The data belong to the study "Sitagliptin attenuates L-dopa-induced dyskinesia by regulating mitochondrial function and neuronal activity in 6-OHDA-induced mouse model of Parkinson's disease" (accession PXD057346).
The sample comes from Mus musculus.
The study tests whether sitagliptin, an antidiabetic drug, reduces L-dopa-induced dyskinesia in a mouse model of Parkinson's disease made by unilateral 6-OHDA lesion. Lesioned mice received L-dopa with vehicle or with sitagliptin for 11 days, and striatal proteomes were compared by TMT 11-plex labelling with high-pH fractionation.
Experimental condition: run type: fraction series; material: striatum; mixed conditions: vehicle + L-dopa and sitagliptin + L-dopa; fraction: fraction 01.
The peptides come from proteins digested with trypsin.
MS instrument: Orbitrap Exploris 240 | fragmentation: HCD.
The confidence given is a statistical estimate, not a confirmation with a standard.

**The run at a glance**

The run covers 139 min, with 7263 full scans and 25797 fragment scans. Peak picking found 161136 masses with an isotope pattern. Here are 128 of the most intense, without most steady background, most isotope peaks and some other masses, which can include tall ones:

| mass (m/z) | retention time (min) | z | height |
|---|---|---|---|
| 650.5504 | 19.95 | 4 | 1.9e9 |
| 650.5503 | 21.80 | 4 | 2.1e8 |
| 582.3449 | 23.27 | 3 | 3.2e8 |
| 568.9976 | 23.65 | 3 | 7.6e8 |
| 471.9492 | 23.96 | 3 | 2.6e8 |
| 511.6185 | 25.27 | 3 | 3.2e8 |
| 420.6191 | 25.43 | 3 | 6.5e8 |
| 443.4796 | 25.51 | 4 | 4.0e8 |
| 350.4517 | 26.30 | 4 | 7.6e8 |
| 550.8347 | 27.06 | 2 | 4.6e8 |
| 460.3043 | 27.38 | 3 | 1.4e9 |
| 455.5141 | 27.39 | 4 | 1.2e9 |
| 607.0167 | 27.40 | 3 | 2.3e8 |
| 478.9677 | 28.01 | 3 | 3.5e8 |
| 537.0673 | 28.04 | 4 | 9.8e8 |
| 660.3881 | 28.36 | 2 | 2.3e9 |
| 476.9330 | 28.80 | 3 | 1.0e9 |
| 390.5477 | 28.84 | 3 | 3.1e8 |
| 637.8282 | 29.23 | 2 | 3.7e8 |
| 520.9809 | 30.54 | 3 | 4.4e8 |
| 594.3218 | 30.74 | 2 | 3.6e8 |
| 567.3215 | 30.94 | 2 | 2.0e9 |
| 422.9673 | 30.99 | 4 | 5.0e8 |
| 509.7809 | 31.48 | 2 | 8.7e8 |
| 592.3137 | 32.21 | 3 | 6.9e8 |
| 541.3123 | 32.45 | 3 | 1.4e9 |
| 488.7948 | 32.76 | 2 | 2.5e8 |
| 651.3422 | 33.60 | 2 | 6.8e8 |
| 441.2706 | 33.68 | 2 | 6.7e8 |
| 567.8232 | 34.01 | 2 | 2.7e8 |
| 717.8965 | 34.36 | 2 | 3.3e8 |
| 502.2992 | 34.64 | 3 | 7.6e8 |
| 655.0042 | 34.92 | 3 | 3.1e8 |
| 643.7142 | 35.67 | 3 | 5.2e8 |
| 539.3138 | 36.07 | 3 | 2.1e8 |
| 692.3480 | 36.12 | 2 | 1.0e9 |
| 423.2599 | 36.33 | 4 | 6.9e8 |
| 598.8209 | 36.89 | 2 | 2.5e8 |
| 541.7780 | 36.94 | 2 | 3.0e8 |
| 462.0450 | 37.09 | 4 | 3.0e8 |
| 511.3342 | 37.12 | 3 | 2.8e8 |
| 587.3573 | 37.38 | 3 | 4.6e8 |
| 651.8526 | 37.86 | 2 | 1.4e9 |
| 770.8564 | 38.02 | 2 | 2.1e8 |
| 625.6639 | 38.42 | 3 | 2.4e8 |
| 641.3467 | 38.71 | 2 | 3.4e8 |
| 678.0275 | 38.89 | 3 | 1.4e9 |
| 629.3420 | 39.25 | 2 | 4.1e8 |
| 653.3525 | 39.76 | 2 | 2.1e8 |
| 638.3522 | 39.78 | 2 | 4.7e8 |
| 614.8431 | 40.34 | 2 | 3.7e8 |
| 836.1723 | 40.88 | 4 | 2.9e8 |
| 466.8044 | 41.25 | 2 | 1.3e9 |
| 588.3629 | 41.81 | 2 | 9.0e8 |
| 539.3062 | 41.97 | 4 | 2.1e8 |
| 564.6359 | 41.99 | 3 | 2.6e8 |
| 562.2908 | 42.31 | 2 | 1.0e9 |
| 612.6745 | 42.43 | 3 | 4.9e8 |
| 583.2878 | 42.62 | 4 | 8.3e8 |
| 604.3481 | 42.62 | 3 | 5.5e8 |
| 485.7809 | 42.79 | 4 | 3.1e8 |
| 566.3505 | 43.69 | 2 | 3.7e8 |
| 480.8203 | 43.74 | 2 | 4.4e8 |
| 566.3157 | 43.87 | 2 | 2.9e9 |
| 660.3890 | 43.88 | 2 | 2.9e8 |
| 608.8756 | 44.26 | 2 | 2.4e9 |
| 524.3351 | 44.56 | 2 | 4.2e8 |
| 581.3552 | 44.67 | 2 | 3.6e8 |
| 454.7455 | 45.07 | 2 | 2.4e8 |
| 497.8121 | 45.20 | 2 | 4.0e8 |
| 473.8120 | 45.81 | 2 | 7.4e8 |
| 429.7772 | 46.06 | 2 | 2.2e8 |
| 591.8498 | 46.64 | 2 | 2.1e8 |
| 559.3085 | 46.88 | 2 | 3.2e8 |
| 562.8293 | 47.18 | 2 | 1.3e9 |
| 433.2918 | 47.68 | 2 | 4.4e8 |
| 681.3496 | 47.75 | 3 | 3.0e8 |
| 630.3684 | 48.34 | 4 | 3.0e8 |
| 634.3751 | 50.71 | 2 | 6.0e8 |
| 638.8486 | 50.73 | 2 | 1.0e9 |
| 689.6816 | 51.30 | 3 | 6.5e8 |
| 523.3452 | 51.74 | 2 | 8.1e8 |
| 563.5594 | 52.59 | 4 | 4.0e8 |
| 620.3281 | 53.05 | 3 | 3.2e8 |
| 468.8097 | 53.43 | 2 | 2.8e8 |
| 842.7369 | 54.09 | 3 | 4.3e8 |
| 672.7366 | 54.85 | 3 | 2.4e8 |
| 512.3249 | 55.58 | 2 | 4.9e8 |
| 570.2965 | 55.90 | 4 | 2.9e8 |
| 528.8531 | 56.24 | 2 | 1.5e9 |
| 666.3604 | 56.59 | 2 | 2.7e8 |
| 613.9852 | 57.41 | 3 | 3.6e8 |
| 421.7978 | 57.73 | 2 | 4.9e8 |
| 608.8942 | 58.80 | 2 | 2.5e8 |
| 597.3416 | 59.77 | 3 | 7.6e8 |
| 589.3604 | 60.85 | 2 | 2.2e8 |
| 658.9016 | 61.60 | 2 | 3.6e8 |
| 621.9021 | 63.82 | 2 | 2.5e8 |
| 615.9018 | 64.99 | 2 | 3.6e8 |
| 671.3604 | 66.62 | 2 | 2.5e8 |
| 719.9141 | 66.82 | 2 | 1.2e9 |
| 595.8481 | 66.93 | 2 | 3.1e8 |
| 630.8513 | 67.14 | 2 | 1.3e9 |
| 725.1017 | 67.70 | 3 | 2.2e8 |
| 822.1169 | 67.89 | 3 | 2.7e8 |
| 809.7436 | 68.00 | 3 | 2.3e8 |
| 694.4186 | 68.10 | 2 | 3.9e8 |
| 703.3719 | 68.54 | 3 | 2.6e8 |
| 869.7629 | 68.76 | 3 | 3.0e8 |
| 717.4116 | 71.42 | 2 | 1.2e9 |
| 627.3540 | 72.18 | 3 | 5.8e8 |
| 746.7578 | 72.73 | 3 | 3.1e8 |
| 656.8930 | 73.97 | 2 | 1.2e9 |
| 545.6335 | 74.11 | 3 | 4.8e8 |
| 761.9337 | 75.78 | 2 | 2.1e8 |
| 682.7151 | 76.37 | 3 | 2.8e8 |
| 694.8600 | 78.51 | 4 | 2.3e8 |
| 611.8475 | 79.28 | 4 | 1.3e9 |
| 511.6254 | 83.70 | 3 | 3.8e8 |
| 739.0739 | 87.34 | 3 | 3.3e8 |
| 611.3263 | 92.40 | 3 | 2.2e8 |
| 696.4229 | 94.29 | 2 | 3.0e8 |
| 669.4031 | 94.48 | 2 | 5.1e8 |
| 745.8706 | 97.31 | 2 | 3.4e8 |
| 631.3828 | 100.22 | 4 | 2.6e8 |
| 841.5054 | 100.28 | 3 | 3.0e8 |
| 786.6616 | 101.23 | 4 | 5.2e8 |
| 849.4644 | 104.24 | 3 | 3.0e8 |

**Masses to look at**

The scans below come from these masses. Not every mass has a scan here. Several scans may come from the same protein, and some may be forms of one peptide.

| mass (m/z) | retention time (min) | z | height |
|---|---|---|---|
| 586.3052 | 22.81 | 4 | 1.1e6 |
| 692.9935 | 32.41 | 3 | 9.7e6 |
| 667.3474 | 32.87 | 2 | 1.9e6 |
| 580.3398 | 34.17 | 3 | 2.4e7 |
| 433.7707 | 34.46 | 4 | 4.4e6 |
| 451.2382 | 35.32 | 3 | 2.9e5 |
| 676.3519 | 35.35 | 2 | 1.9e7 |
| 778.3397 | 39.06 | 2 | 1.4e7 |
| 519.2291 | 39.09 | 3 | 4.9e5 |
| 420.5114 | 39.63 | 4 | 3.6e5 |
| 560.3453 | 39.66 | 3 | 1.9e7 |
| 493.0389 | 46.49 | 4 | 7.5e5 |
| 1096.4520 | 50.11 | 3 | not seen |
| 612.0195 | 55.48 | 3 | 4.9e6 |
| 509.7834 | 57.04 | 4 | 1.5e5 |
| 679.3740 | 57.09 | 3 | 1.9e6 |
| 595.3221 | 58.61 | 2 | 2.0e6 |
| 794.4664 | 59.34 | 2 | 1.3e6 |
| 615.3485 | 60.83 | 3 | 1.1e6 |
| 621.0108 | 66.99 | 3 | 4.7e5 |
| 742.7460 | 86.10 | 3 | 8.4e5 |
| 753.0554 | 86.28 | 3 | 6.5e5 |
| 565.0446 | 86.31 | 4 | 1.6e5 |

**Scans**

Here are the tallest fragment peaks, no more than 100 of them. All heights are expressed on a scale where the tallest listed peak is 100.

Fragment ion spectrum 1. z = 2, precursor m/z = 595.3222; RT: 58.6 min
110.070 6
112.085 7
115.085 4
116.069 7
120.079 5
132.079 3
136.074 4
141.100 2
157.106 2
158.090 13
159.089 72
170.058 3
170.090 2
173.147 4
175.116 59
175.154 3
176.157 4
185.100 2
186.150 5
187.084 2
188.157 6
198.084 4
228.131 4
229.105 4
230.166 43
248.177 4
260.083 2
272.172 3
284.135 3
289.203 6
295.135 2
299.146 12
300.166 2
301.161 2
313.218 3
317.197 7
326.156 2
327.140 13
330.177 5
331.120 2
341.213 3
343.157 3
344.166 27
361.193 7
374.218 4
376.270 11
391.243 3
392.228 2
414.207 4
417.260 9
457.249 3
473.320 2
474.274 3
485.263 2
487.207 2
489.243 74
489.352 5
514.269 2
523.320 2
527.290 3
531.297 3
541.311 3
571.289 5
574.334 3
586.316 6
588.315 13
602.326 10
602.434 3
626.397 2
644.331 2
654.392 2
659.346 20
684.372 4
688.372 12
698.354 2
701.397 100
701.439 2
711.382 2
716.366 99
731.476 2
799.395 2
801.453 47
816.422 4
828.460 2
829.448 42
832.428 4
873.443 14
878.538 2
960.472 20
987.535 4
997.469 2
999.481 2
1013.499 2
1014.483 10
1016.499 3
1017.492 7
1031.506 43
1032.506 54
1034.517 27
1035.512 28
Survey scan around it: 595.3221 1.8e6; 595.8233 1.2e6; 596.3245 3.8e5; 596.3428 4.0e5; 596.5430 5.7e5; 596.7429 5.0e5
Top hit: (tmt)-SGDIGGLWR
Confidence: secure, 99%
Protein: Flavin-containing monooxygenase 5 (Fmo5, P97872)
Assigned peaks: 175.116 -> y1, 361.193 -> y2, 474.274 -> y3, 531.297 -> y4, 588.315 -> y5, 701.397 -> y6, 816.422 -> y7, 873.443 -> y8, 317.197 -> b1, 374.218 -> b2, 489.243 -> b3, 602.326 -> b4, 659.346 -> b5, 716.366 -> b6, 829.448 -> b7, 157.106 -> y1-18, 158.090 -> y1-17, 344.166 -> y2-17, 457.249 -> y3-17, 514.269 -> y4-17, 571.289 -> y5-17, 684.372 -> y6-17, 799.395 -> y7-17, 698.354 -> b6-18, 289.203 -> a1, 574.334 -> a4, 688.372 -> a6, 801.453 -> a7, 586.316 -> precursor-18^2+, 228.131 -> int(IGG), 272.172 -> int(LW-28), 300.166 -> int(LW), 341.213 -> int(IGGL), 343.157 -> int(GDIG), 414.207 -> int(GGLW), 112.085 -> Imm-R-17, 159.089 -> Imm-W, 230.166 -> whole tag

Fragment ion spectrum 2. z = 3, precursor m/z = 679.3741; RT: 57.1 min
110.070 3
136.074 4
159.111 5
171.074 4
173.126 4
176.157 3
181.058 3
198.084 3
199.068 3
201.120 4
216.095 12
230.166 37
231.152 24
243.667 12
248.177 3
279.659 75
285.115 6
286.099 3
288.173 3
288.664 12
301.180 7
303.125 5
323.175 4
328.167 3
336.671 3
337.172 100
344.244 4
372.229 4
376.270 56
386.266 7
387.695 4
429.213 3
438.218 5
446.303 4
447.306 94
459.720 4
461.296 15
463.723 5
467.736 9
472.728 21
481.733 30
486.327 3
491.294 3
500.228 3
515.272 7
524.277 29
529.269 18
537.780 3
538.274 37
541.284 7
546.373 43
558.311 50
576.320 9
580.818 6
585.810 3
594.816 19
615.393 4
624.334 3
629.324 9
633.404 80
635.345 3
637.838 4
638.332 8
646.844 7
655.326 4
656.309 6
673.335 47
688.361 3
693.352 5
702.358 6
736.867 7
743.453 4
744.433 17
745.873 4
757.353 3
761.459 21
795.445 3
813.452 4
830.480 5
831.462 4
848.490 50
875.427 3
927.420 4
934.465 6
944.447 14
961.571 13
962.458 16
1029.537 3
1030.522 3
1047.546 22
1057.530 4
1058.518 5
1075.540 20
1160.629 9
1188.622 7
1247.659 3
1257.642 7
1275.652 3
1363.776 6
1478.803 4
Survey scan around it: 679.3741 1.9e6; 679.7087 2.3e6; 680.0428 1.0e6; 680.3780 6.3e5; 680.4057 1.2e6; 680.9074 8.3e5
Top hit: (tmt)-RGN(deam)N(deam)TTSLLSQSVAK(tmt)
Confidence: secure, 98%
Protein: Cytochrome b-c1 complex subunit 2, mitochondrial (Uqcrc2, Q9DB77)
Assigned peaks: 376.270 -> y1, 447.306 -> y2, 546.373 -> y3, 633.404 -> y4, 761.459 -> y5, 848.490 -> y6, 961.571 -> y7, 1363.776 -> y11, 1478.803 -> y12, 386.266 -> b1, 558.311 -> b3, 279.659 -> b3^2+, 673.335 -> b4, 337.172 -> b4^2+, 387.695 -> b5^2+, 875.427 -> b6, 438.218 -> b6^2+, 962.458 -> b7, 481.733 -> b7^2+, 1075.540 -> b8, 538.274 -> b8^2+, 1188.622 -> b9, 594.816 -> b9^2+, 1275.652 -> b10, 638.332 -> b10^2+, 702.358 -> b11^2+, 745.873 -> b12^2+, 615.393 -> y4-18, 743.453 -> y5-18, 744.433 -> y5-17, 372.229 -> y5-18^2+, 830.480 -> y6-18, 831.462 -> y6-17, 541.284 -> b3-17, 655.326 -> b4-18, 656.309 -> b4-17, 328.167 -> b4-18^2+, 757.353 -> b5-17, 429.213 -> b6-18^2+, 944.447 -> b7-18, 472.728 -> b7-18^2+, 1057.530 -> b8-18, 1058.518 -> b8-17, 529.269 -> b8-18^2+, 585.810 -> b9-18^2+, 1257.642 -> b10-18, 629.324 -> b10-18^2+, 693.352 -> b11-18^2+, 736.867 -> b12-18^2+, 934.465 -> a7, 1047.546 -> a8, 1160.629 -> a9, 1247.659 -> a10, 173.126 -> int(SL-28), 198.084 -> int(SQ-18), 201.120 -> int(SL), 216.095 -> int(SQ), 285.115 -> int(SQS-18), 303.125 -> int(SQS), 230.166 -> whole tag

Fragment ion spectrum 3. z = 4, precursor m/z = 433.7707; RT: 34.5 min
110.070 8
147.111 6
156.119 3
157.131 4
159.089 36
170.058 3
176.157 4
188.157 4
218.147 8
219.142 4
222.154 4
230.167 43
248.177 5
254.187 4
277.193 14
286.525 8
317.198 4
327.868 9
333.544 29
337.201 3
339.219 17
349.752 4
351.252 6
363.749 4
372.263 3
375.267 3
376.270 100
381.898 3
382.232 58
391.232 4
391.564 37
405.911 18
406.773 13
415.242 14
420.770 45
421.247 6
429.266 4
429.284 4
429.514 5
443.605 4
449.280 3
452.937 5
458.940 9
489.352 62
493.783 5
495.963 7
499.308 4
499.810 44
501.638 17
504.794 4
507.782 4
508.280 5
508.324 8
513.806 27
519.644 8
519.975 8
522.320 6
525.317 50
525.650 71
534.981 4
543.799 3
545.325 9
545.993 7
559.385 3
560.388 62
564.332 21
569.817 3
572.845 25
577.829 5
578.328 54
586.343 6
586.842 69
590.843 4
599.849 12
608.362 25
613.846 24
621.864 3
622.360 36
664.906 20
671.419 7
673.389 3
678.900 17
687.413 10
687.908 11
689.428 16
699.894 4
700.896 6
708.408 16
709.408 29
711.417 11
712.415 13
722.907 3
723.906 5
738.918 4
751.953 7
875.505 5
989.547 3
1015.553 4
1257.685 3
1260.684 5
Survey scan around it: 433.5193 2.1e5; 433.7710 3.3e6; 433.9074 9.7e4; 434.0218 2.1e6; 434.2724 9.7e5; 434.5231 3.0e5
Top hit: (tmt)-K(tmt)RNWEALK(tmt)
Confidence: secure, 99%
Protein: Pre-mRNA-processing factor 40 homolog A (Prpf40a, Q9R1C7)
Assigned peaks: 376.270 -> y1, 489.352 -> y2, 560.388 -> y3, 689.428 -> y4, 875.505 -> y5, 989.547 -> y6, 372.263 -> b2^2+, 429.284 -> b3^2+, 286.525 -> b3^3+, 522.320 -> b4^2+, 586.842 -> b5^2+, 391.564 -> b5^3+, 622.360 -> b6^2+, 415.242 -> b6^3+, 678.900 -> b7^2+, 452.937 -> b7^3+, 671.419 -> y4-18, 363.749 -> b2-17^2+, 420.770 -> b3-17^2+, 513.806 -> b4-17^2+, 578.328 -> b5-17^2+, 613.846 -> b6-17^2+, 429.266 -> precursor-18^4+, 429.514 -> precursor-17^4+, 159.089 -> Imm-W, 230.167 -> whole tag

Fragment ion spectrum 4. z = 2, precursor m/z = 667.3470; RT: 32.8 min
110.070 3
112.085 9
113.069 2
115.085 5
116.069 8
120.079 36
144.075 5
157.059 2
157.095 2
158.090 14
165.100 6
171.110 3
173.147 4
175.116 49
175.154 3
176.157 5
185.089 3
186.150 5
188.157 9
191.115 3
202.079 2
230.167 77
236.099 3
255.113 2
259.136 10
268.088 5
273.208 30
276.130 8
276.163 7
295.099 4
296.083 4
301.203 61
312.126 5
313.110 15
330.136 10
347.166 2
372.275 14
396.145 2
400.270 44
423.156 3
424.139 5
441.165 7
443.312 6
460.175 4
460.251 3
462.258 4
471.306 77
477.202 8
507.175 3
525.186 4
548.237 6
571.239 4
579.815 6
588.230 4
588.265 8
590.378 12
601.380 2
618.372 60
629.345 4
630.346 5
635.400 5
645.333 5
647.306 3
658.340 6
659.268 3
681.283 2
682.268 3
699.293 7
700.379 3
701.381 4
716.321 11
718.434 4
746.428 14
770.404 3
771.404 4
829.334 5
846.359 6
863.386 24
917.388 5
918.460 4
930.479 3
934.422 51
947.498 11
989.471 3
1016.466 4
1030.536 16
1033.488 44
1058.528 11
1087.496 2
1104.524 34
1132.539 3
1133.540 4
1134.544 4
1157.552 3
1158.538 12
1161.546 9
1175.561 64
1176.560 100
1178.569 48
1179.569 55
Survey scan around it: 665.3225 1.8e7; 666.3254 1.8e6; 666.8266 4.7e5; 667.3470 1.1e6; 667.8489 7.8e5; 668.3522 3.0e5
Top hit: (tmt)-AVAFQNSQ(-nh3)TR
Confidence: uncertain, 55%
Competing matches: (tmt)-AVAFQN(-nh3)SQTR - outside chance, 20%; none of these - outside chance, 25%
The doubt is over which residue is modified.
Protein: Cytochrome b-c1 complex subunit 2, mitochondrial (Uqcrc2, Q9DB77), if the peptide is right
Assigned peaks for the first candidate: 175.116 -> y1, 276.163 -> y2, 588.265 -> y5, 716.321 -> y6, 863.386 -> y7, 934.422 -> y8, 1033.488 -> y9, 301.203 -> b1, 400.270 -> b2, 471.306 -> b3, 618.372 -> b4, 746.428 -> b5, 947.498 -> b7, 1058.528 -> b8, 158.090 -> y1-17, 259.136 -> y2-17, 571.239 -> y5-17, 699.293 -> y6-17, 846.359 -> y7-17, 917.388 -> y8-17, 1016.466 -> y9-17, 930.479 -> b7-17, 273.208 -> a1, 372.275 -> a2, 443.312 -> a3, 590.378 -> a4, 718.434 -> a5, 1030.536 -> a8, 658.340 -> precursor-18^2+, 171.110 -> int(VA), 202.079 -> int(NS), 276.130 -> int(FQ), 295.099 -> int(NSQ(-nh3)-18), 312.126 -> int(QNS-18), 313.110 -> int(NSQ(-nh3)), 330.136 -> int(QNS), 347.166 -> int(AFQ), 441.165 -> int(QNSQ(-nh3)), 477.202 -> int(FQNS), 112.085 -> Imm-R-17, 120.079 -> Imm-F, 230.167 -> whole tag

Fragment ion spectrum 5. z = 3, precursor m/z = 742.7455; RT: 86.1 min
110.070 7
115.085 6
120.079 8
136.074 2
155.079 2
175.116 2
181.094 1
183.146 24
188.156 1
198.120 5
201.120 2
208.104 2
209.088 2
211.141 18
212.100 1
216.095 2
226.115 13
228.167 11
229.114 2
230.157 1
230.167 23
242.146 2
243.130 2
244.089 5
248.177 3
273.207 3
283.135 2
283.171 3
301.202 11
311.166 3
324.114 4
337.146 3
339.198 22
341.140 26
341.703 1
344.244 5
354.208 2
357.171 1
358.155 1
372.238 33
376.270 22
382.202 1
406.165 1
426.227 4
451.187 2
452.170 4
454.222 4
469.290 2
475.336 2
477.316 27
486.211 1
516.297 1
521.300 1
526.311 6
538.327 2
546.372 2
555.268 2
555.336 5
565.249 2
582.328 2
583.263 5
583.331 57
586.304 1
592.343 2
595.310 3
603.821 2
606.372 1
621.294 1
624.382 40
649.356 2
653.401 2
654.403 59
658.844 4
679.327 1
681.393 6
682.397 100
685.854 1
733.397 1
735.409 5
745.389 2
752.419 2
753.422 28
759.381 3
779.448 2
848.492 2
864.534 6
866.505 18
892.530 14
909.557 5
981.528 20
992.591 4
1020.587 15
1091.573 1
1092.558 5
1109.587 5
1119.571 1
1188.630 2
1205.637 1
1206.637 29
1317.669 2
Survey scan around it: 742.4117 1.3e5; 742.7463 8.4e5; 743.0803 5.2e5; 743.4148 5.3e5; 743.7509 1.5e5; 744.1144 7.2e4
Top hit: (tmt)-AAPGGVPLQPQDLEFTK(tmt)
Confidence: secure, 99%
Protein: Cytochrome b-c1 complex subunit 2, mitochondrial (Uqcrc2, Q9DB77)
Assigned peaks: 376.270 -> y1, 477.316 -> y2, 624.382 -> y3, 753.422 -> y4, 866.505 -> y5, 981.528 -> y6, 1109.587 -> y7, 1206.637 -> y8, 603.821 -> y8^2+, 301.202 -> b1, 372.238 -> b2, 469.290 -> b3, 526.311 -> b4, 583.331 -> b5, 682.397 -> b6, 779.448 -> b7, 892.530 -> b8, 1020.587 -> b9, 230.157 -> y2-18^2+, 606.372 -> y3-18, 735.409 -> y4-18, 848.492 -> y5-18, 1091.573 -> y7-18, 1092.558 -> y7-17, 1188.630 -> y8-18, 595.310 -> y8-17^2+, 1317.669 -> y9-17, 658.844 -> y9-18^2+, 273.207 -> a1, 344.244 -> a2, 555.336 -> a5, 654.403 -> a6, 864.534 -> a8, 992.591 -> a9, 155.079 -> int(PG), 183.146 -> int(PL-28), 198.120 -> int(QP-28), 201.120 -> int(DL-28), 211.141 -> int(PL), 212.100 -> int(PGG), 216.095 -> int(QD-28), 226.115 -> int(QP), 229.114 -> int(DL), 242.146 -> int(LQ), 243.130 -> int(LE), 244.089 -> int(QD), 283.135 -> int(APGG), 311.166 -> int(PGGV), 339.198 -> int(PLQ), 341.140 -> int(PQD), 357.171 -> int(QDL), 358.155 -> int(DLE), 454.222 -> int(PQDL), 486.211 -> int(QDLE), 521.300 -> int(PGGVPL), 583.263 -> int(PQDLE), 679.327 -> int(PLQPQD), 120.079 -> Imm-F, 230.167 -> whole tag

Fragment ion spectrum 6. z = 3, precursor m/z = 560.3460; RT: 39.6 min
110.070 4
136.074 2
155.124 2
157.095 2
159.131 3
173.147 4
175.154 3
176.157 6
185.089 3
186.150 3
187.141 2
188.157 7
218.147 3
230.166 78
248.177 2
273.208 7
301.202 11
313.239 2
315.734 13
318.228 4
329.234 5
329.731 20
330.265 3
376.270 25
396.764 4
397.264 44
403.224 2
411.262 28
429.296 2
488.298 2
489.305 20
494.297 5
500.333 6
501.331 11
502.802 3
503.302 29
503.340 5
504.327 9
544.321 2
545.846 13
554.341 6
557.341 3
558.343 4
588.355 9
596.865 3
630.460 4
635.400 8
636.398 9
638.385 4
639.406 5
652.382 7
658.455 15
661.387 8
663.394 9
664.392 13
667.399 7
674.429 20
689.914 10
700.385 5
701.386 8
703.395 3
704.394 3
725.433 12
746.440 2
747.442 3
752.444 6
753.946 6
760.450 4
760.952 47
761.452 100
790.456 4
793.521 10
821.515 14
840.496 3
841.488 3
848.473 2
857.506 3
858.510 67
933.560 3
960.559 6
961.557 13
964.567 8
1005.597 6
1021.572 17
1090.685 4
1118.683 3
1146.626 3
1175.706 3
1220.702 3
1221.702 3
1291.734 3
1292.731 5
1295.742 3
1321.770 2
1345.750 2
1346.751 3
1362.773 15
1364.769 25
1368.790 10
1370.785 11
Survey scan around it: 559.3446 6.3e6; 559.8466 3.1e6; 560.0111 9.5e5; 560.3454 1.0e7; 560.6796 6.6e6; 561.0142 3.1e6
Top hit: (tmt)-AK(tmt)YPSLGQK(tmt)
Confidence: secure, 99%
Protein: Alpha-endosulfine (Ensa, P60840)
Assigned peaks: 376.270 -> y1, 504.327 -> y2, 674.429 -> y4, 761.452 -> y5, 858.510 -> y6, 1021.572 -> y7, 689.914 -> y8^2+, 301.202 -> b1, 658.455 -> b2, 329.731 -> b2^2+, 821.515 -> b3, 411.262 -> b3^2+, 1005.597 -> b5, 503.302 -> b5^2+, 1118.683 -> b6, 1175.706 -> b7, 588.355 -> b7^2+, 652.382 -> b8^2+, 544.321 -> y3-17, 840.496 -> y6-18, 841.488 -> y6-17, 494.297 -> b5-18^2+, 273.208 -> a1, 630.460 -> a2, 793.521 -> a3, 1090.685 -> a6, 554.341 -> precursor-18^3+, 136.074 -> Imm-Y, 230.166 -> whole tag

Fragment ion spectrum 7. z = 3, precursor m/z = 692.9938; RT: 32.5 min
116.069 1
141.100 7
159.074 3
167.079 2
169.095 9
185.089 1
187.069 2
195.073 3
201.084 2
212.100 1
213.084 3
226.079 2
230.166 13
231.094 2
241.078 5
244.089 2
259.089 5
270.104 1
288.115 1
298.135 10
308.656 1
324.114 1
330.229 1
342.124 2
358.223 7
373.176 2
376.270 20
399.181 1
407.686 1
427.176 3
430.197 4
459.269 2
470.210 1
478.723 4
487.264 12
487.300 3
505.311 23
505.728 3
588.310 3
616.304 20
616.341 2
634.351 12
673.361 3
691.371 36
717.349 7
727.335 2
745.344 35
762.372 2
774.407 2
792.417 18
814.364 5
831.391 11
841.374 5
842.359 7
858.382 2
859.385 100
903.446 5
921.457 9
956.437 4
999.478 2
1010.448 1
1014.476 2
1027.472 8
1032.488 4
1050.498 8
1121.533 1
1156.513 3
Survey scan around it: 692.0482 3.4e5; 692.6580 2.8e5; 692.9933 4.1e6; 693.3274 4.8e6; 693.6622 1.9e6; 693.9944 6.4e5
Top hit: (tmt)-QEEENPAEETGEEK(tmt)
Confidence: secure, 99%
Protein: Alpha-endosulfine (Ensa, P60840)
Assigned peaks: 376.270 -> y1, 505.311 -> y2, 634.351 -> y3, 691.371 -> y4, 792.417 -> y5, 921.457 -> y6, 1050.498 -> y7, 1121.533 -> y8, 358.223 -> b1, 487.264 -> b2, 616.304 -> b3, 745.344 -> b4, 859.385 -> b5, 956.437 -> b6, 1027.472 -> b7, 1156.513 -> b8, 487.300 -> y2-18, 616.341 -> y3-18, 673.361 -> y4-18, 774.407 -> y5-18, 903.446 -> y6-18, 1032.488 -> y7-18, 727.335 -> b4-18, 841.374 -> b5-18, 842.359 -> b5-17, 1010.448 -> b7-17, 330.229 -> a1, 459.269 -> a2, 588.310 -> a3, 717.349 -> a4, 831.391 -> a5, 999.478 -> a7, 141.100 -> int(PA-28), 159.074 -> int(TG), 169.095 -> int(PA), 187.069 -> int(GE), 201.084 -> int(AE), 212.100 -> int(NP), 213.084 -> int(ET-18), 226.079 -> int(EN-18), 231.094 -> int(ET), 241.078 -> int(EE-18), 244.089 -> int(EN), 259.089 -> int(EE), 270.104 -> int(ETG-18), 288.115 -> int(ETG), 298.135 -> int(PAE), 427.176 -> int(PAEE), 230.166 -> whole tag

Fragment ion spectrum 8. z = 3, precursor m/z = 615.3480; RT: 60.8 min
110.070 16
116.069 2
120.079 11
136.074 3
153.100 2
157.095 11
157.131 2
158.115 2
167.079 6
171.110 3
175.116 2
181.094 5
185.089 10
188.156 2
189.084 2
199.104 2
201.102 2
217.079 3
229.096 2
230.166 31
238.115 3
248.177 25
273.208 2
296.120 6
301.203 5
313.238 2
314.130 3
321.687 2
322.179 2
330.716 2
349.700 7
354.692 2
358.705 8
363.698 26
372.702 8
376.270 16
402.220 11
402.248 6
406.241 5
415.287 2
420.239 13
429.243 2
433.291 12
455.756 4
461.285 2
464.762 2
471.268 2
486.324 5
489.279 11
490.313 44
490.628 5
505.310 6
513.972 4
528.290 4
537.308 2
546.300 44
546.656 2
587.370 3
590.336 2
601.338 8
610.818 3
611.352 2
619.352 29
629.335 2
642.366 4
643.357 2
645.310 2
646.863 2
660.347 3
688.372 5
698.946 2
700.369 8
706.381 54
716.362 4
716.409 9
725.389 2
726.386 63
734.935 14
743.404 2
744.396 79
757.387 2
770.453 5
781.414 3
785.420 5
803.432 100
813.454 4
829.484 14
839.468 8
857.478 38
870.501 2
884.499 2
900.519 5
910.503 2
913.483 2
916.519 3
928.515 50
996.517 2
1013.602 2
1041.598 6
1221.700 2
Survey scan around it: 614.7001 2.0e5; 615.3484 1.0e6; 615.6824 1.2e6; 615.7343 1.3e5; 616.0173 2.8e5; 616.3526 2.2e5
Top hit: (tmt)-ATSGPTLALPSEGGK(tmt)
Confidence: secure, 99%
Protein: Potassium channel subfamily T member 2 (Kcnt2, D3Z649)
Assigned peaks: 376.270 -> y1, 433.291 -> y2, 490.313 -> y3, 619.352 -> y4, 706.381 -> y5, 803.432 -> y6, 402.220 -> y6^2+, 916.519 -> y7, 601.338 -> y10^2+, 301.203 -> b1, 402.248 -> b2, 489.279 -> b3, 546.300 -> b4, 643.357 -> b5, 744.396 -> b6, 857.478 -> b7, 928.515 -> b8, 1041.598 -> b9, 688.372 -> y5-18, 785.420 -> y6-18, 471.268 -> b3-18, 528.290 -> b4-18, 726.386 -> b6-18, 839.468 -> b7-18, 910.503 -> b8-18, 273.208 -> a1, 461.285 -> a3, 829.484 -> a7, 900.519 -> a8, 1013.602 -> a9, 157.095 -> int(PS-28), 167.079 -> int(PS-18), 171.110 -> int(PT-28), 181.094 -> int(PT-18), 185.089 -> int(PS), 189.084 -> int(TS), 199.104 -> int(PT), 217.079 -> int(SE), 296.120 -> int(PSE-18), 314.130 -> int(PSE), 230.166 -> whole tag

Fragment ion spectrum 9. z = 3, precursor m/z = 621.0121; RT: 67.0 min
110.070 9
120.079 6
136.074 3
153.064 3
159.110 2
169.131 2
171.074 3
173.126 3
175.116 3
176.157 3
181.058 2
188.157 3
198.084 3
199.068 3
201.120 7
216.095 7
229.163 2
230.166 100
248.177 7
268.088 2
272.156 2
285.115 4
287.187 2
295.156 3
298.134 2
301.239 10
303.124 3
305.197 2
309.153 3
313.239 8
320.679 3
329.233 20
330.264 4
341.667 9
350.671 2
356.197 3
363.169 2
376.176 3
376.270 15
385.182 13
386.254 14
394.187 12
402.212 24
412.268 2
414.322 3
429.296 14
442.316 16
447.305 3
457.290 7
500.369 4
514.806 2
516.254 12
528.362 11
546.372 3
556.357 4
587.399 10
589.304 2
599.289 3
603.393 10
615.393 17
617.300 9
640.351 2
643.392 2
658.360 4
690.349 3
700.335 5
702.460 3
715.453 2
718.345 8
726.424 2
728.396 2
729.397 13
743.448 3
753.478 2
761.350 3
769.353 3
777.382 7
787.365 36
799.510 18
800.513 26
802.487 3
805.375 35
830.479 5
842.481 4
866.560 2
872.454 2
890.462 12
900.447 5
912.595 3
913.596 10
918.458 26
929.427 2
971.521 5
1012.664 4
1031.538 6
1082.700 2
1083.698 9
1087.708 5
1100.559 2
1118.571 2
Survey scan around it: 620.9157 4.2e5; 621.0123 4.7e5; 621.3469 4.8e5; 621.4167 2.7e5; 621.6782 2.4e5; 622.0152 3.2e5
Top hit: (tmt)-GNN(-nh3)TTSLLSQSVAK(tmt)
Confidence: outside chance, 20%
Competing matches: (tmt)-GN(-nh3)NTTSLLSQSVAK(tmt) - outside chance, 15%; none of these - favoured, 65%
The doubt is over which residue is modified.
Protein: Cytochrome b-c1 complex subunit 2, mitochondrial (Uqcrc2, Q9DB77), if the peptide is right
Assigned peaks for the first candidate: 376.270 -> y1, 447.305 -> y2, 546.372 -> y3, 287.187 -> b1, 599.289 -> b4, 700.335 -> b5, 787.365 -> b6, 900.447 -> b7, 1100.559 -> b9, 429.296 -> y2-18, 528.362 -> y3-18, 615.393 -> y4-18, 743.448 -> y5-18, 830.479 -> y6-18, 769.353 -> b6-18, 872.454 -> a7, 230.166 -> whole tag

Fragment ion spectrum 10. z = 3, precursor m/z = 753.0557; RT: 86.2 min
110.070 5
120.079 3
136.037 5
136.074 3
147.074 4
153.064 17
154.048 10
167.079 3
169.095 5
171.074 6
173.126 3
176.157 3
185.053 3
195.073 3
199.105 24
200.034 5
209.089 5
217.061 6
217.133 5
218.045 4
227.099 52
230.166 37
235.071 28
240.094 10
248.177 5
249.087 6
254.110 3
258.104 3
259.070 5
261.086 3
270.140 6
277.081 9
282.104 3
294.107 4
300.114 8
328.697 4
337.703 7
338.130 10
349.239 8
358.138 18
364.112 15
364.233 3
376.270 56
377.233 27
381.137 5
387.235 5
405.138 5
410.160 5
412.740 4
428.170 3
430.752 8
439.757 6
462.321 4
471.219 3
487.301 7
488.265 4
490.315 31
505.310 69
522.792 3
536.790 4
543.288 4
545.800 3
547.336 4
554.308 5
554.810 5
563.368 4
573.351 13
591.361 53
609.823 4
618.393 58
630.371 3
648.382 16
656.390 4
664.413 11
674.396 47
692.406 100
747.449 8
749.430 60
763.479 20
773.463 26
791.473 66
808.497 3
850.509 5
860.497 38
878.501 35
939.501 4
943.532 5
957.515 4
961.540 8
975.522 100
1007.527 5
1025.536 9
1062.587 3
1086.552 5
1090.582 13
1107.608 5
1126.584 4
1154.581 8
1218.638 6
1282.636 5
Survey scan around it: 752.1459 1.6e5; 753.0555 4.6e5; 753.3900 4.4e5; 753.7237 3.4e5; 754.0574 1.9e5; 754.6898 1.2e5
Top hit: (tmt)-FLTTVSM(ox)EQPEMLEK(tmt)
Confidence: secure, 99%
Protein: Glutathione S-transferase kappa 1 (Gstk1, Q9DCM2)
Assigned peaks: 376.270 -> y1, 505.310 -> y2, 618.393 -> y3, 749.430 -> y4, 975.522 -> y6, 488.265 -> y6^2+, 377.233 -> b1, 490.315 -> b2, 591.361 -> b3, 692.406 -> b4, 791.473 -> b5, 878.501 -> b6, 1025.536 -> b7, 1154.581 -> b8, 1282.636 -> b9, 487.301 -> y2-18, 957.515 -> y6-18, 1086.552 -> y7-17, 543.288 -> y7-18^2+, 573.351 -> b3-18, 674.396 -> b4-18, 773.463 -> b5-18, 860.497 -> b6-18, 961.540 -> b7-64, 1007.527 -> b7-18, 1090.582 -> b8-64, 1218.638 -> b9-64, 349.239 -> a1, 462.321 -> a2, 563.368 -> a3, 664.413 -> a4, 763.479 -> a5, 850.509 -> a6, 1126.584 -> a8, 199.105 -> int(PE-28), 209.089 -> int(PE-18), 217.061 -> int(SM(ox)-18), 227.099 -> int(PE), 235.071 -> int(SM(ox)), 240.094 -> int(EQ-18), 249.087 -> int(M(ox)E-28), 258.104 -> int(EQ), 259.070 -> int(M(ox)E-18), 261.086 -> int(EM), 277.081 -> int(M(ox)E), 358.138 -> int(PEM), 364.112 -> int(SM(ox)E), 405.138 -> int(M(ox)EQ), 471.219 -> int(PEML), 120.079 -> Imm-F, 230.166 -> whole tag

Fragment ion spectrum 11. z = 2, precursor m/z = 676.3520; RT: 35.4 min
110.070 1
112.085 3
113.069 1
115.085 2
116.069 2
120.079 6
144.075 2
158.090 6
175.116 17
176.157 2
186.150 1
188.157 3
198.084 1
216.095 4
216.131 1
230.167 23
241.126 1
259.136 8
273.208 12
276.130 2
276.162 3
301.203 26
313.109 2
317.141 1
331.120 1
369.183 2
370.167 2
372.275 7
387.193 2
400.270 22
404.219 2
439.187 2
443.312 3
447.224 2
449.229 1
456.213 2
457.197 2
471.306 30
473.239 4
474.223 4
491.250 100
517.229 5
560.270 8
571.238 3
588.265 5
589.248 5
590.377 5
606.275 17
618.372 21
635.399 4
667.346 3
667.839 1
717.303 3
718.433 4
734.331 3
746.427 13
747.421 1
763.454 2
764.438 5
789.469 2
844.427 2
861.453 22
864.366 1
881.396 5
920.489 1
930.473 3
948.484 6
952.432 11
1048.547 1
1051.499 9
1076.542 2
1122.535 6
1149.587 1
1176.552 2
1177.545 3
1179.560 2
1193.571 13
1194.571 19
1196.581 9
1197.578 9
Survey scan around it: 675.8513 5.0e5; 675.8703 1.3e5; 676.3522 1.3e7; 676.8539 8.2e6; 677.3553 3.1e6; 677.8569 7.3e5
Top hit: (tmt)-AVAFQN(deam)SQTR
Confidence: secure, 99%
Protein: Cytochrome b-c1 complex subunit 2, mitochondrial (Uqcrc2, Q9DB77)
Assigned peaks: 175.116 -> y1, 276.162 -> y2, 404.219 -> y3, 491.250 -> y4, 606.275 -> y5, 734.331 -> y6, 881.396 -> y7, 952.432 -> y8, 1051.499 -> y9, 301.203 -> b1, 400.270 -> b2, 471.306 -> b3, 618.372 -> b4, 746.427 -> b5, 861.453 -> b6, 948.484 -> b7, 1076.542 -> b8, 158.090 -> y1-17, 259.136 -> y2-17, 387.193 -> y3-17, 473.239 -> y4-18, 474.223 -> y4-17, 588.265 -> y5-18, 589.248 -> y5-17, 717.303 -> y6-17, 864.366 -> y7-17, 844.427 -> b6-17, 930.473 -> b7-18, 273.208 -> a1, 372.275 -> a2, 443.312 -> a3, 590.377 -> a4, 718.433 -> a5, 920.489 -> a7, 1048.547 -> a8, 667.346 -> precursor-18^2+, 667.839 -> precursor-17^2+, 198.084 -> int(SQ-18), 216.095 -> int(SQ), 276.130 -> int(FQ), 313.109 -> int(QN(deam)S-18), 317.141 -> int(SQT), 331.120 -> int(QN(deam)S), 112.085 -> Imm-R-17, 120.079 -> Imm-F, 230.167 -> whole tag

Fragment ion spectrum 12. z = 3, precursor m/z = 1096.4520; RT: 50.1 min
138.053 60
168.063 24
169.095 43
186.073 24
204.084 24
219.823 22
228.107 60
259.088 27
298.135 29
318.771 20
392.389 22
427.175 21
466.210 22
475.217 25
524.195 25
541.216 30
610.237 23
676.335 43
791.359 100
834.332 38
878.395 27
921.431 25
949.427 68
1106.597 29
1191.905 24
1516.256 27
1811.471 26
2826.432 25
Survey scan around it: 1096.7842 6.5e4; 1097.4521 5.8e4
Top hit: (tmt)-GSSSQDSAM(ox)EEEEQGGGSSSPALPAEENSTS
Confidence: uncertain, 60%
Competing matches: none of these - uncertain, 40%
Protein: Period circadian protein homolog 1 (Per1, O35973), if the peptide is right
Assigned peaks: 834.332 -> y8, 676.335 -> b5, 791.359 -> b6, 878.395 -> b7, 949.427 -> b8, 921.431 -> a8, 298.135 -> int(PAE), 427.175 -> int(PAEE), 541.216 -> int(PAEEN)

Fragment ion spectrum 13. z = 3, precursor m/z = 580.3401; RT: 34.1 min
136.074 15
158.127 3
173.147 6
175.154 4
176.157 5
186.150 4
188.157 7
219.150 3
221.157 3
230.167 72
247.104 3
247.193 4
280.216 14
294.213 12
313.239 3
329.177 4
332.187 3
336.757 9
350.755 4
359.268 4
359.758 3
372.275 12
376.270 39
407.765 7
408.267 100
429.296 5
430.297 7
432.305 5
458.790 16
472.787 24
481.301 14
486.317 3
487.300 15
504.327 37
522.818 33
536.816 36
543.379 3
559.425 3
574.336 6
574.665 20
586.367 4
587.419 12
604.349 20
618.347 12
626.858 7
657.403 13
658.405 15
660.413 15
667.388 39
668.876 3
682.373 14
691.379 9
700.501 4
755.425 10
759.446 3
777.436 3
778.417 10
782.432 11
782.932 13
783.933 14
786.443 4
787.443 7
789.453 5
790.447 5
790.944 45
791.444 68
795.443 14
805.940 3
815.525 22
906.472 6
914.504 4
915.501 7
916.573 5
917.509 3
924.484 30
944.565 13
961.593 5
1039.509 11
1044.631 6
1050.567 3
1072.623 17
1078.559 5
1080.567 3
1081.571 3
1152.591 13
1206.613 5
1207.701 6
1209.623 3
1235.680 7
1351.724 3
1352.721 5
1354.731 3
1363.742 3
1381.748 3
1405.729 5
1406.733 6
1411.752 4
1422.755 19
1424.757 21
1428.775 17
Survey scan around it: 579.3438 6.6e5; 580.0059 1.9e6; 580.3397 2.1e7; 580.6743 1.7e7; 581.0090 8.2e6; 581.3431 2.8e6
Top hit: (tmt)-K(tmt)LDEQYQK(tmt)
Confidence: secure, 99%
Protein: Prefoldin subunit 3 (Vbp1, P61759)
Assigned peaks: 376.270 -> y1, 504.327 -> y2, 667.388 -> y3, 795.443 -> y4, 924.484 -> y5, 1039.509 -> y6, 1152.591 -> y7, 587.419 -> b1, 294.213 -> b1^2+, 700.501 -> b2, 350.755 -> b2^2+, 815.525 -> b3, 408.267 -> b3^2+, 944.565 -> b4, 472.787 -> b4^2+, 1072.623 -> b5, 536.816 -> b5^2+, 1235.680 -> b6, 618.347 -> b6^2+, 1363.742 -> b7, 682.373 -> b7^2+, 486.317 -> y2-18, 487.300 -> y2-17, 777.436 -> y4-18, 778.417 -> y4-17, 906.472 -> y5-18, 559.425 -> a1, 916.573 -> a4, 1044.631 -> a5, 574.336 -> precursor-18^3+, 574.665 -> precursor-17^3+, 136.074 -> Imm-Y, 230.167 -> whole tag

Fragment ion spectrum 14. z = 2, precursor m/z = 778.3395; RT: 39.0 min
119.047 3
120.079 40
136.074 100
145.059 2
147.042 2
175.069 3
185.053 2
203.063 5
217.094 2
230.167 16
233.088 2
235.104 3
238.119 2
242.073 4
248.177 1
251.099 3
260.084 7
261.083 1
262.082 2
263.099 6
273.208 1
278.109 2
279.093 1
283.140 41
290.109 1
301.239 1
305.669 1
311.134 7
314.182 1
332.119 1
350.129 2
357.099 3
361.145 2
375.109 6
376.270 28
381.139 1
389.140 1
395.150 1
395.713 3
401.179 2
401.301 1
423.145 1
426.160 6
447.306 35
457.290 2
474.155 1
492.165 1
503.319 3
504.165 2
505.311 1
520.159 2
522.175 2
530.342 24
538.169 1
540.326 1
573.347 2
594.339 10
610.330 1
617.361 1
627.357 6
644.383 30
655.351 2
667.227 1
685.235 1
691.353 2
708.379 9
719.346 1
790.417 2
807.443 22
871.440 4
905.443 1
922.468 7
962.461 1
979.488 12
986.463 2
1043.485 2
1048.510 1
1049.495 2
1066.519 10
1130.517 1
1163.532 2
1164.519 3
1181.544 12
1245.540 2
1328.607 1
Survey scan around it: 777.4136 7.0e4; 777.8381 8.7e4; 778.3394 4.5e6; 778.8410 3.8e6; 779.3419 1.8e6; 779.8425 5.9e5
Top hit: YFDSGDYNM(ox)AK(tmt)
Confidence: secure, 99%
Protein: Alpha-endosulfine (Ensa, P60840) (or a close relative)
Assigned peaks: 376.270 -> y1, 447.306 -> y2, 594.339 -> y3, 708.379 -> y4, 871.440 -> y5, 986.463 -> y6, 1043.485 -> y7, 1130.517 -> y8, 1245.540 -> y9, 311.134 -> b2, 426.160 -> b3, 685.235 -> b6, 530.342 -> y3-64, 644.383 -> y4-64, 691.353 -> y4-17, 807.443 -> y5-64, 922.468 -> y6-64, 979.488 -> y7-64, 1066.519 -> y8-64, 1181.544 -> y9-64, 1328.607 -> y10-64, 667.227 -> b6-18, 283.140 -> a2, 145.059 -> int(SG), 175.069 -> int(DS-28), 185.053 -> int(DS-18), 203.063 -> int(DS), 235.104 -> int(FD-28), 242.073 -> int(DSG-18), 251.099 -> int(DY-28), 260.084 -> int(DSG), 262.082 -> int(NM(ox)), 263.099 -> int(FD), 278.109 -> int(YN), 279.093 -> int(DY), 332.119 -> int(FDS-18), 350.129 -> int(FDS), 375.109 -> int(DSGD), 423.145 -> int(SGDY), 120.079 -> Imm-F, 136.074 -> Imm-Y, 230.167 -> whole tag

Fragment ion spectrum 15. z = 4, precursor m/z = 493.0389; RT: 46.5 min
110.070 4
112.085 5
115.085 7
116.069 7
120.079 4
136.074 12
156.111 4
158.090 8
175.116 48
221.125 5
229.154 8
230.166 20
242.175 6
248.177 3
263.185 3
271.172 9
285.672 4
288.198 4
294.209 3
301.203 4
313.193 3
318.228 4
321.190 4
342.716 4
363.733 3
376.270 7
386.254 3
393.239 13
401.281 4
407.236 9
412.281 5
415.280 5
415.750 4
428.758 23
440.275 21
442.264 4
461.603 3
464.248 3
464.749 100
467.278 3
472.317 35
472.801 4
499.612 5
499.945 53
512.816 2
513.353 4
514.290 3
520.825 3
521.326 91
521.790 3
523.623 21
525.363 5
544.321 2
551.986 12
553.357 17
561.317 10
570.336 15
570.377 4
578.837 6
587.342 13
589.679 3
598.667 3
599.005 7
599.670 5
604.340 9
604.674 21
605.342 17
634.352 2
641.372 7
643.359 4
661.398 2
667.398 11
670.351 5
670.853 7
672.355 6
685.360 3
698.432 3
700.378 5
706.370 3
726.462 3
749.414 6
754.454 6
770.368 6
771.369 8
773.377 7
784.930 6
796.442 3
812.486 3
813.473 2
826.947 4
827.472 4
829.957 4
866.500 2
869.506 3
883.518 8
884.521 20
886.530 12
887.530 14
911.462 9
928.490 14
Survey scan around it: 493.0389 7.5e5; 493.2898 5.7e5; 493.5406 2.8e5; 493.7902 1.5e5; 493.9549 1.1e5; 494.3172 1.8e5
Top hit: (tmt)-ARINEDPK(tmt)DALLR
Confidence: secure, 99%
Protein: Kinesin-like protein KIF3A (Kif3a, P28741)
Assigned peaks: 175.116 -> y1, 288.198 -> y2, 401.281 -> y3, 472.317 -> y4, 587.342 -> y5, 472.801 -> y6^2+, 521.326 -> y7^2+, 578.837 -> y8^2+, 643.359 -> y9^2+, 700.378 -> y10^2+, 301.203 -> b1, 229.154 -> b2^2+, 342.716 -> b4^2+, 407.236 -> b5^2+, 928.490 -> b6, 464.749 -> b6^2+, 461.603 -> b8^3+, 749.414 -> b9^2+, 499.945 -> b9^3+, 784.930 -> b10^2+, 523.623 -> b10^3+, 561.317 -> b11^3+, 158.090 -> y1-17, 271.172 -> y2-17, 512.816 -> y7-17^2+, 634.352 -> y9-18^2+, 440.275 -> b2-17, 553.357 -> b3-17, 667.398 -> b4-17, 796.442 -> b5-17, 911.462 -> b6-17, 544.321 -> int(K(tmt)DA), 570.336 -> int(DPK(tmt)), 641.372 -> int(PK(tmt)DA), 685.360 -> int(DPK(tmt)D), 754.454 -> int(PK(tmt)DAL), 112.085 -> Imm-R-17, 230.166 -> whole tag

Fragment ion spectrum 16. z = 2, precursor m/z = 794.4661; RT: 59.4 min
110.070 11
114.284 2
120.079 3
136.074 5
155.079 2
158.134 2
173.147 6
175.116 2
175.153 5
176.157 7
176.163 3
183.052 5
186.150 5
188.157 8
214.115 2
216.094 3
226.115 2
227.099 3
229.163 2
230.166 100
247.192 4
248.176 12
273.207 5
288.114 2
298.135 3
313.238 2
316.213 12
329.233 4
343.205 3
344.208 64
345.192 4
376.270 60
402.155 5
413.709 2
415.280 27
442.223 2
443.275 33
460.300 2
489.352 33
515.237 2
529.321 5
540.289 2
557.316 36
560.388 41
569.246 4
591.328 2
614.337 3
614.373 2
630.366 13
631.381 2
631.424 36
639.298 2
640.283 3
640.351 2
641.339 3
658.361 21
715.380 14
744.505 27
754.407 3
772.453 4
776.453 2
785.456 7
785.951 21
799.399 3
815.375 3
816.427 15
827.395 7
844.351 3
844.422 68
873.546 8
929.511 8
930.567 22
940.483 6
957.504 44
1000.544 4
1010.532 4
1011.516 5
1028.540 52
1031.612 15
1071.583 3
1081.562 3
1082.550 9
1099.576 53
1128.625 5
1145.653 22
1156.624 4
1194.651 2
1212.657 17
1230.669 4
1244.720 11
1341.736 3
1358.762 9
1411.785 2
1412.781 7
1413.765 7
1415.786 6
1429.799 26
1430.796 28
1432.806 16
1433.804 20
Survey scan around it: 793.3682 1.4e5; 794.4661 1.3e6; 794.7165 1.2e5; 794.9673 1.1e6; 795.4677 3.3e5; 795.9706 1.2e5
Top hit: (tmt)-NVNTGELAAIK(tmt)
Confidence: secure, 99%
Protein: Mitogen-activated protein kinase kinase kinase kinase 3 (Map4k3, Q99JP0)
Assigned peaks: 376.270 -> y1, 489.352 -> y2, 560.388 -> y3, 631.424 -> y4, 744.505 -> y5, 873.546 -> y6, 930.567 -> y7, 1031.612 -> y8, 1145.653 -> y9, 1244.720 -> y10, 344.208 -> b1, 443.275 -> b2, 557.316 -> b3, 658.361 -> b4, 715.380 -> b5, 844.422 -> b6, 957.504 -> b7, 1028.540 -> b8, 1099.576 -> b9, 1212.657 -> b10, 1128.625 -> y9-17, 540.289 -> b3-17, 640.351 -> b4-18, 641.339 -> b4-17, 827.395 -> b6-17, 940.483 -> b7-17, 1010.532 -> b8-18, 1011.516 -> b8-17, 1081.562 -> b9-18, 1082.550 -> b9-17, 1194.651 -> b10-18, 316.213 -> a1, 415.280 -> a2, 529.321 -> a3, 630.366 -> a4, 816.427 -> a6, 929.511 -> a7, 1000.544 -> a8, 1071.583 -> a9, 785.456 -> precursor-18^2+, 785.951 -> precursor-17^2+, 214.115 -> int(VN), 216.094 -> int(NT), 288.114 -> int(TGE), 402.155 -> int(NTGE), 230.166 -> whole tag

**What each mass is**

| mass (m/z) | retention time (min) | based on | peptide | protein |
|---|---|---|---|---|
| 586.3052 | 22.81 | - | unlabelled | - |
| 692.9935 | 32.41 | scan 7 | (tmt)-QEEENPAEETGEEK(tmt) | Ensa |
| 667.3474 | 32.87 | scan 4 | (tmt)-AVAFQNSQ(-nh3)TR (uncertain) | Uqcrc2, if the peptide is right |
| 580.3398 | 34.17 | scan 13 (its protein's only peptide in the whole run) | (tmt)-K(tmt)LDEQYQK(tmt) | Vbp1 (rests on one peptide) |
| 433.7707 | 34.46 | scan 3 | (tmt)-K(tmt)RNWEALK(tmt) | Prpf40a |
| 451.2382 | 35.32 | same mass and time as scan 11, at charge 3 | (tmt)-AVAFQN(deam)SQTR | Uqcrc2 |
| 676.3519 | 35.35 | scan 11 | (tmt)-AVAFQN(deam)SQTR | Uqcrc2 |
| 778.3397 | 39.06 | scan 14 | YFDSGDYNM(ox)AK(tmt) | Ensa (or a close relative) |
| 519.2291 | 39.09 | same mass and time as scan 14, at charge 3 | YFDSGDYNM(ox)AK(tmt) | Ensa (or a close relative) |
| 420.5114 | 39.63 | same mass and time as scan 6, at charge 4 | (tmt)-AK(tmt)YPSLGQK(tmt) | Ensa |
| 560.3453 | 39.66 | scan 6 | (tmt)-AK(tmt)YPSLGQK(tmt) | Ensa |
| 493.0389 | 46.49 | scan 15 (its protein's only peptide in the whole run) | (tmt)-ARINEDPK(tmt)DALLR | Kif3a (rests on one peptide) |
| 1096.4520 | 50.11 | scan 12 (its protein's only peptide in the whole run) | (tmt)-GSSSQDSAM(ox)EEEEQGGGSSSPALPAEENSTS (uncertain) | Per1, if the peptide is right (rests on one peptide) |
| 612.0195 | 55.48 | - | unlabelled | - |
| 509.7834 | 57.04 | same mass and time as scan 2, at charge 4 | (tmt)-RGN(deam)N(deam)TTSLLSQSVAK(tmt) | Uqcrc2 |
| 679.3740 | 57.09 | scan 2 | (tmt)-RGN(deam)N(deam)TTSLLSQSVAK(tmt) | Uqcrc2 |
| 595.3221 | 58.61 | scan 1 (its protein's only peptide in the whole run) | (tmt)-SGDIGGLWR | Fmo5 (rests on one peptide) |
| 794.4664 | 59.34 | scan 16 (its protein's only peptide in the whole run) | (tmt)-NVNTGELAAIK(tmt) | Map4k3 (rests on one peptide) |
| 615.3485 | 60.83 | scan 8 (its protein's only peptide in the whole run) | (tmt)-ATSGPTLALPSEGGK(tmt) | Kcnt2 (rests on one peptide) |
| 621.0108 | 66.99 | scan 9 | (tmt)-GNN(-nh3)TTSLLSQSVAK(tmt) (only a guess) | Uqcrc2, if the peptide is right |
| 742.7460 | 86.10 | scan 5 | (tmt)-AAPGGVPLQPQDLEFTK(tmt) | Uqcrc2 |
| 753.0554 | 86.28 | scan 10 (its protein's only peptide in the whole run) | (tmt)-FLTTVSM(ox)EQPEMLEK(tmt) | Gstk1 (rests on one peptide) |
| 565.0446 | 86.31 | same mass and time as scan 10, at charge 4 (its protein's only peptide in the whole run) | (tmt)-FLTTVSM(ox)EQPEMLEK(tmt) | Gstk1 (rests on one peptide) |

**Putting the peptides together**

- Scans 2, 5 and 11: 3 peptides of Cytochrome b-c1 complex subunit 2, mitochondrial (Uqcrc2, Q9DB77). These scans cover residues 26-42, 163-172 and 301-315 of its 453 residues. Scans 4 and 9 may belong here too.
- Scans 6, 7 and 14: 3 peptides of Alpha-endosulfine (Ensa, P60840). These scans cover residues 5-18, 39-47 and 64-74 of its 121 residues. 1 of the peptides could also come from a close relative.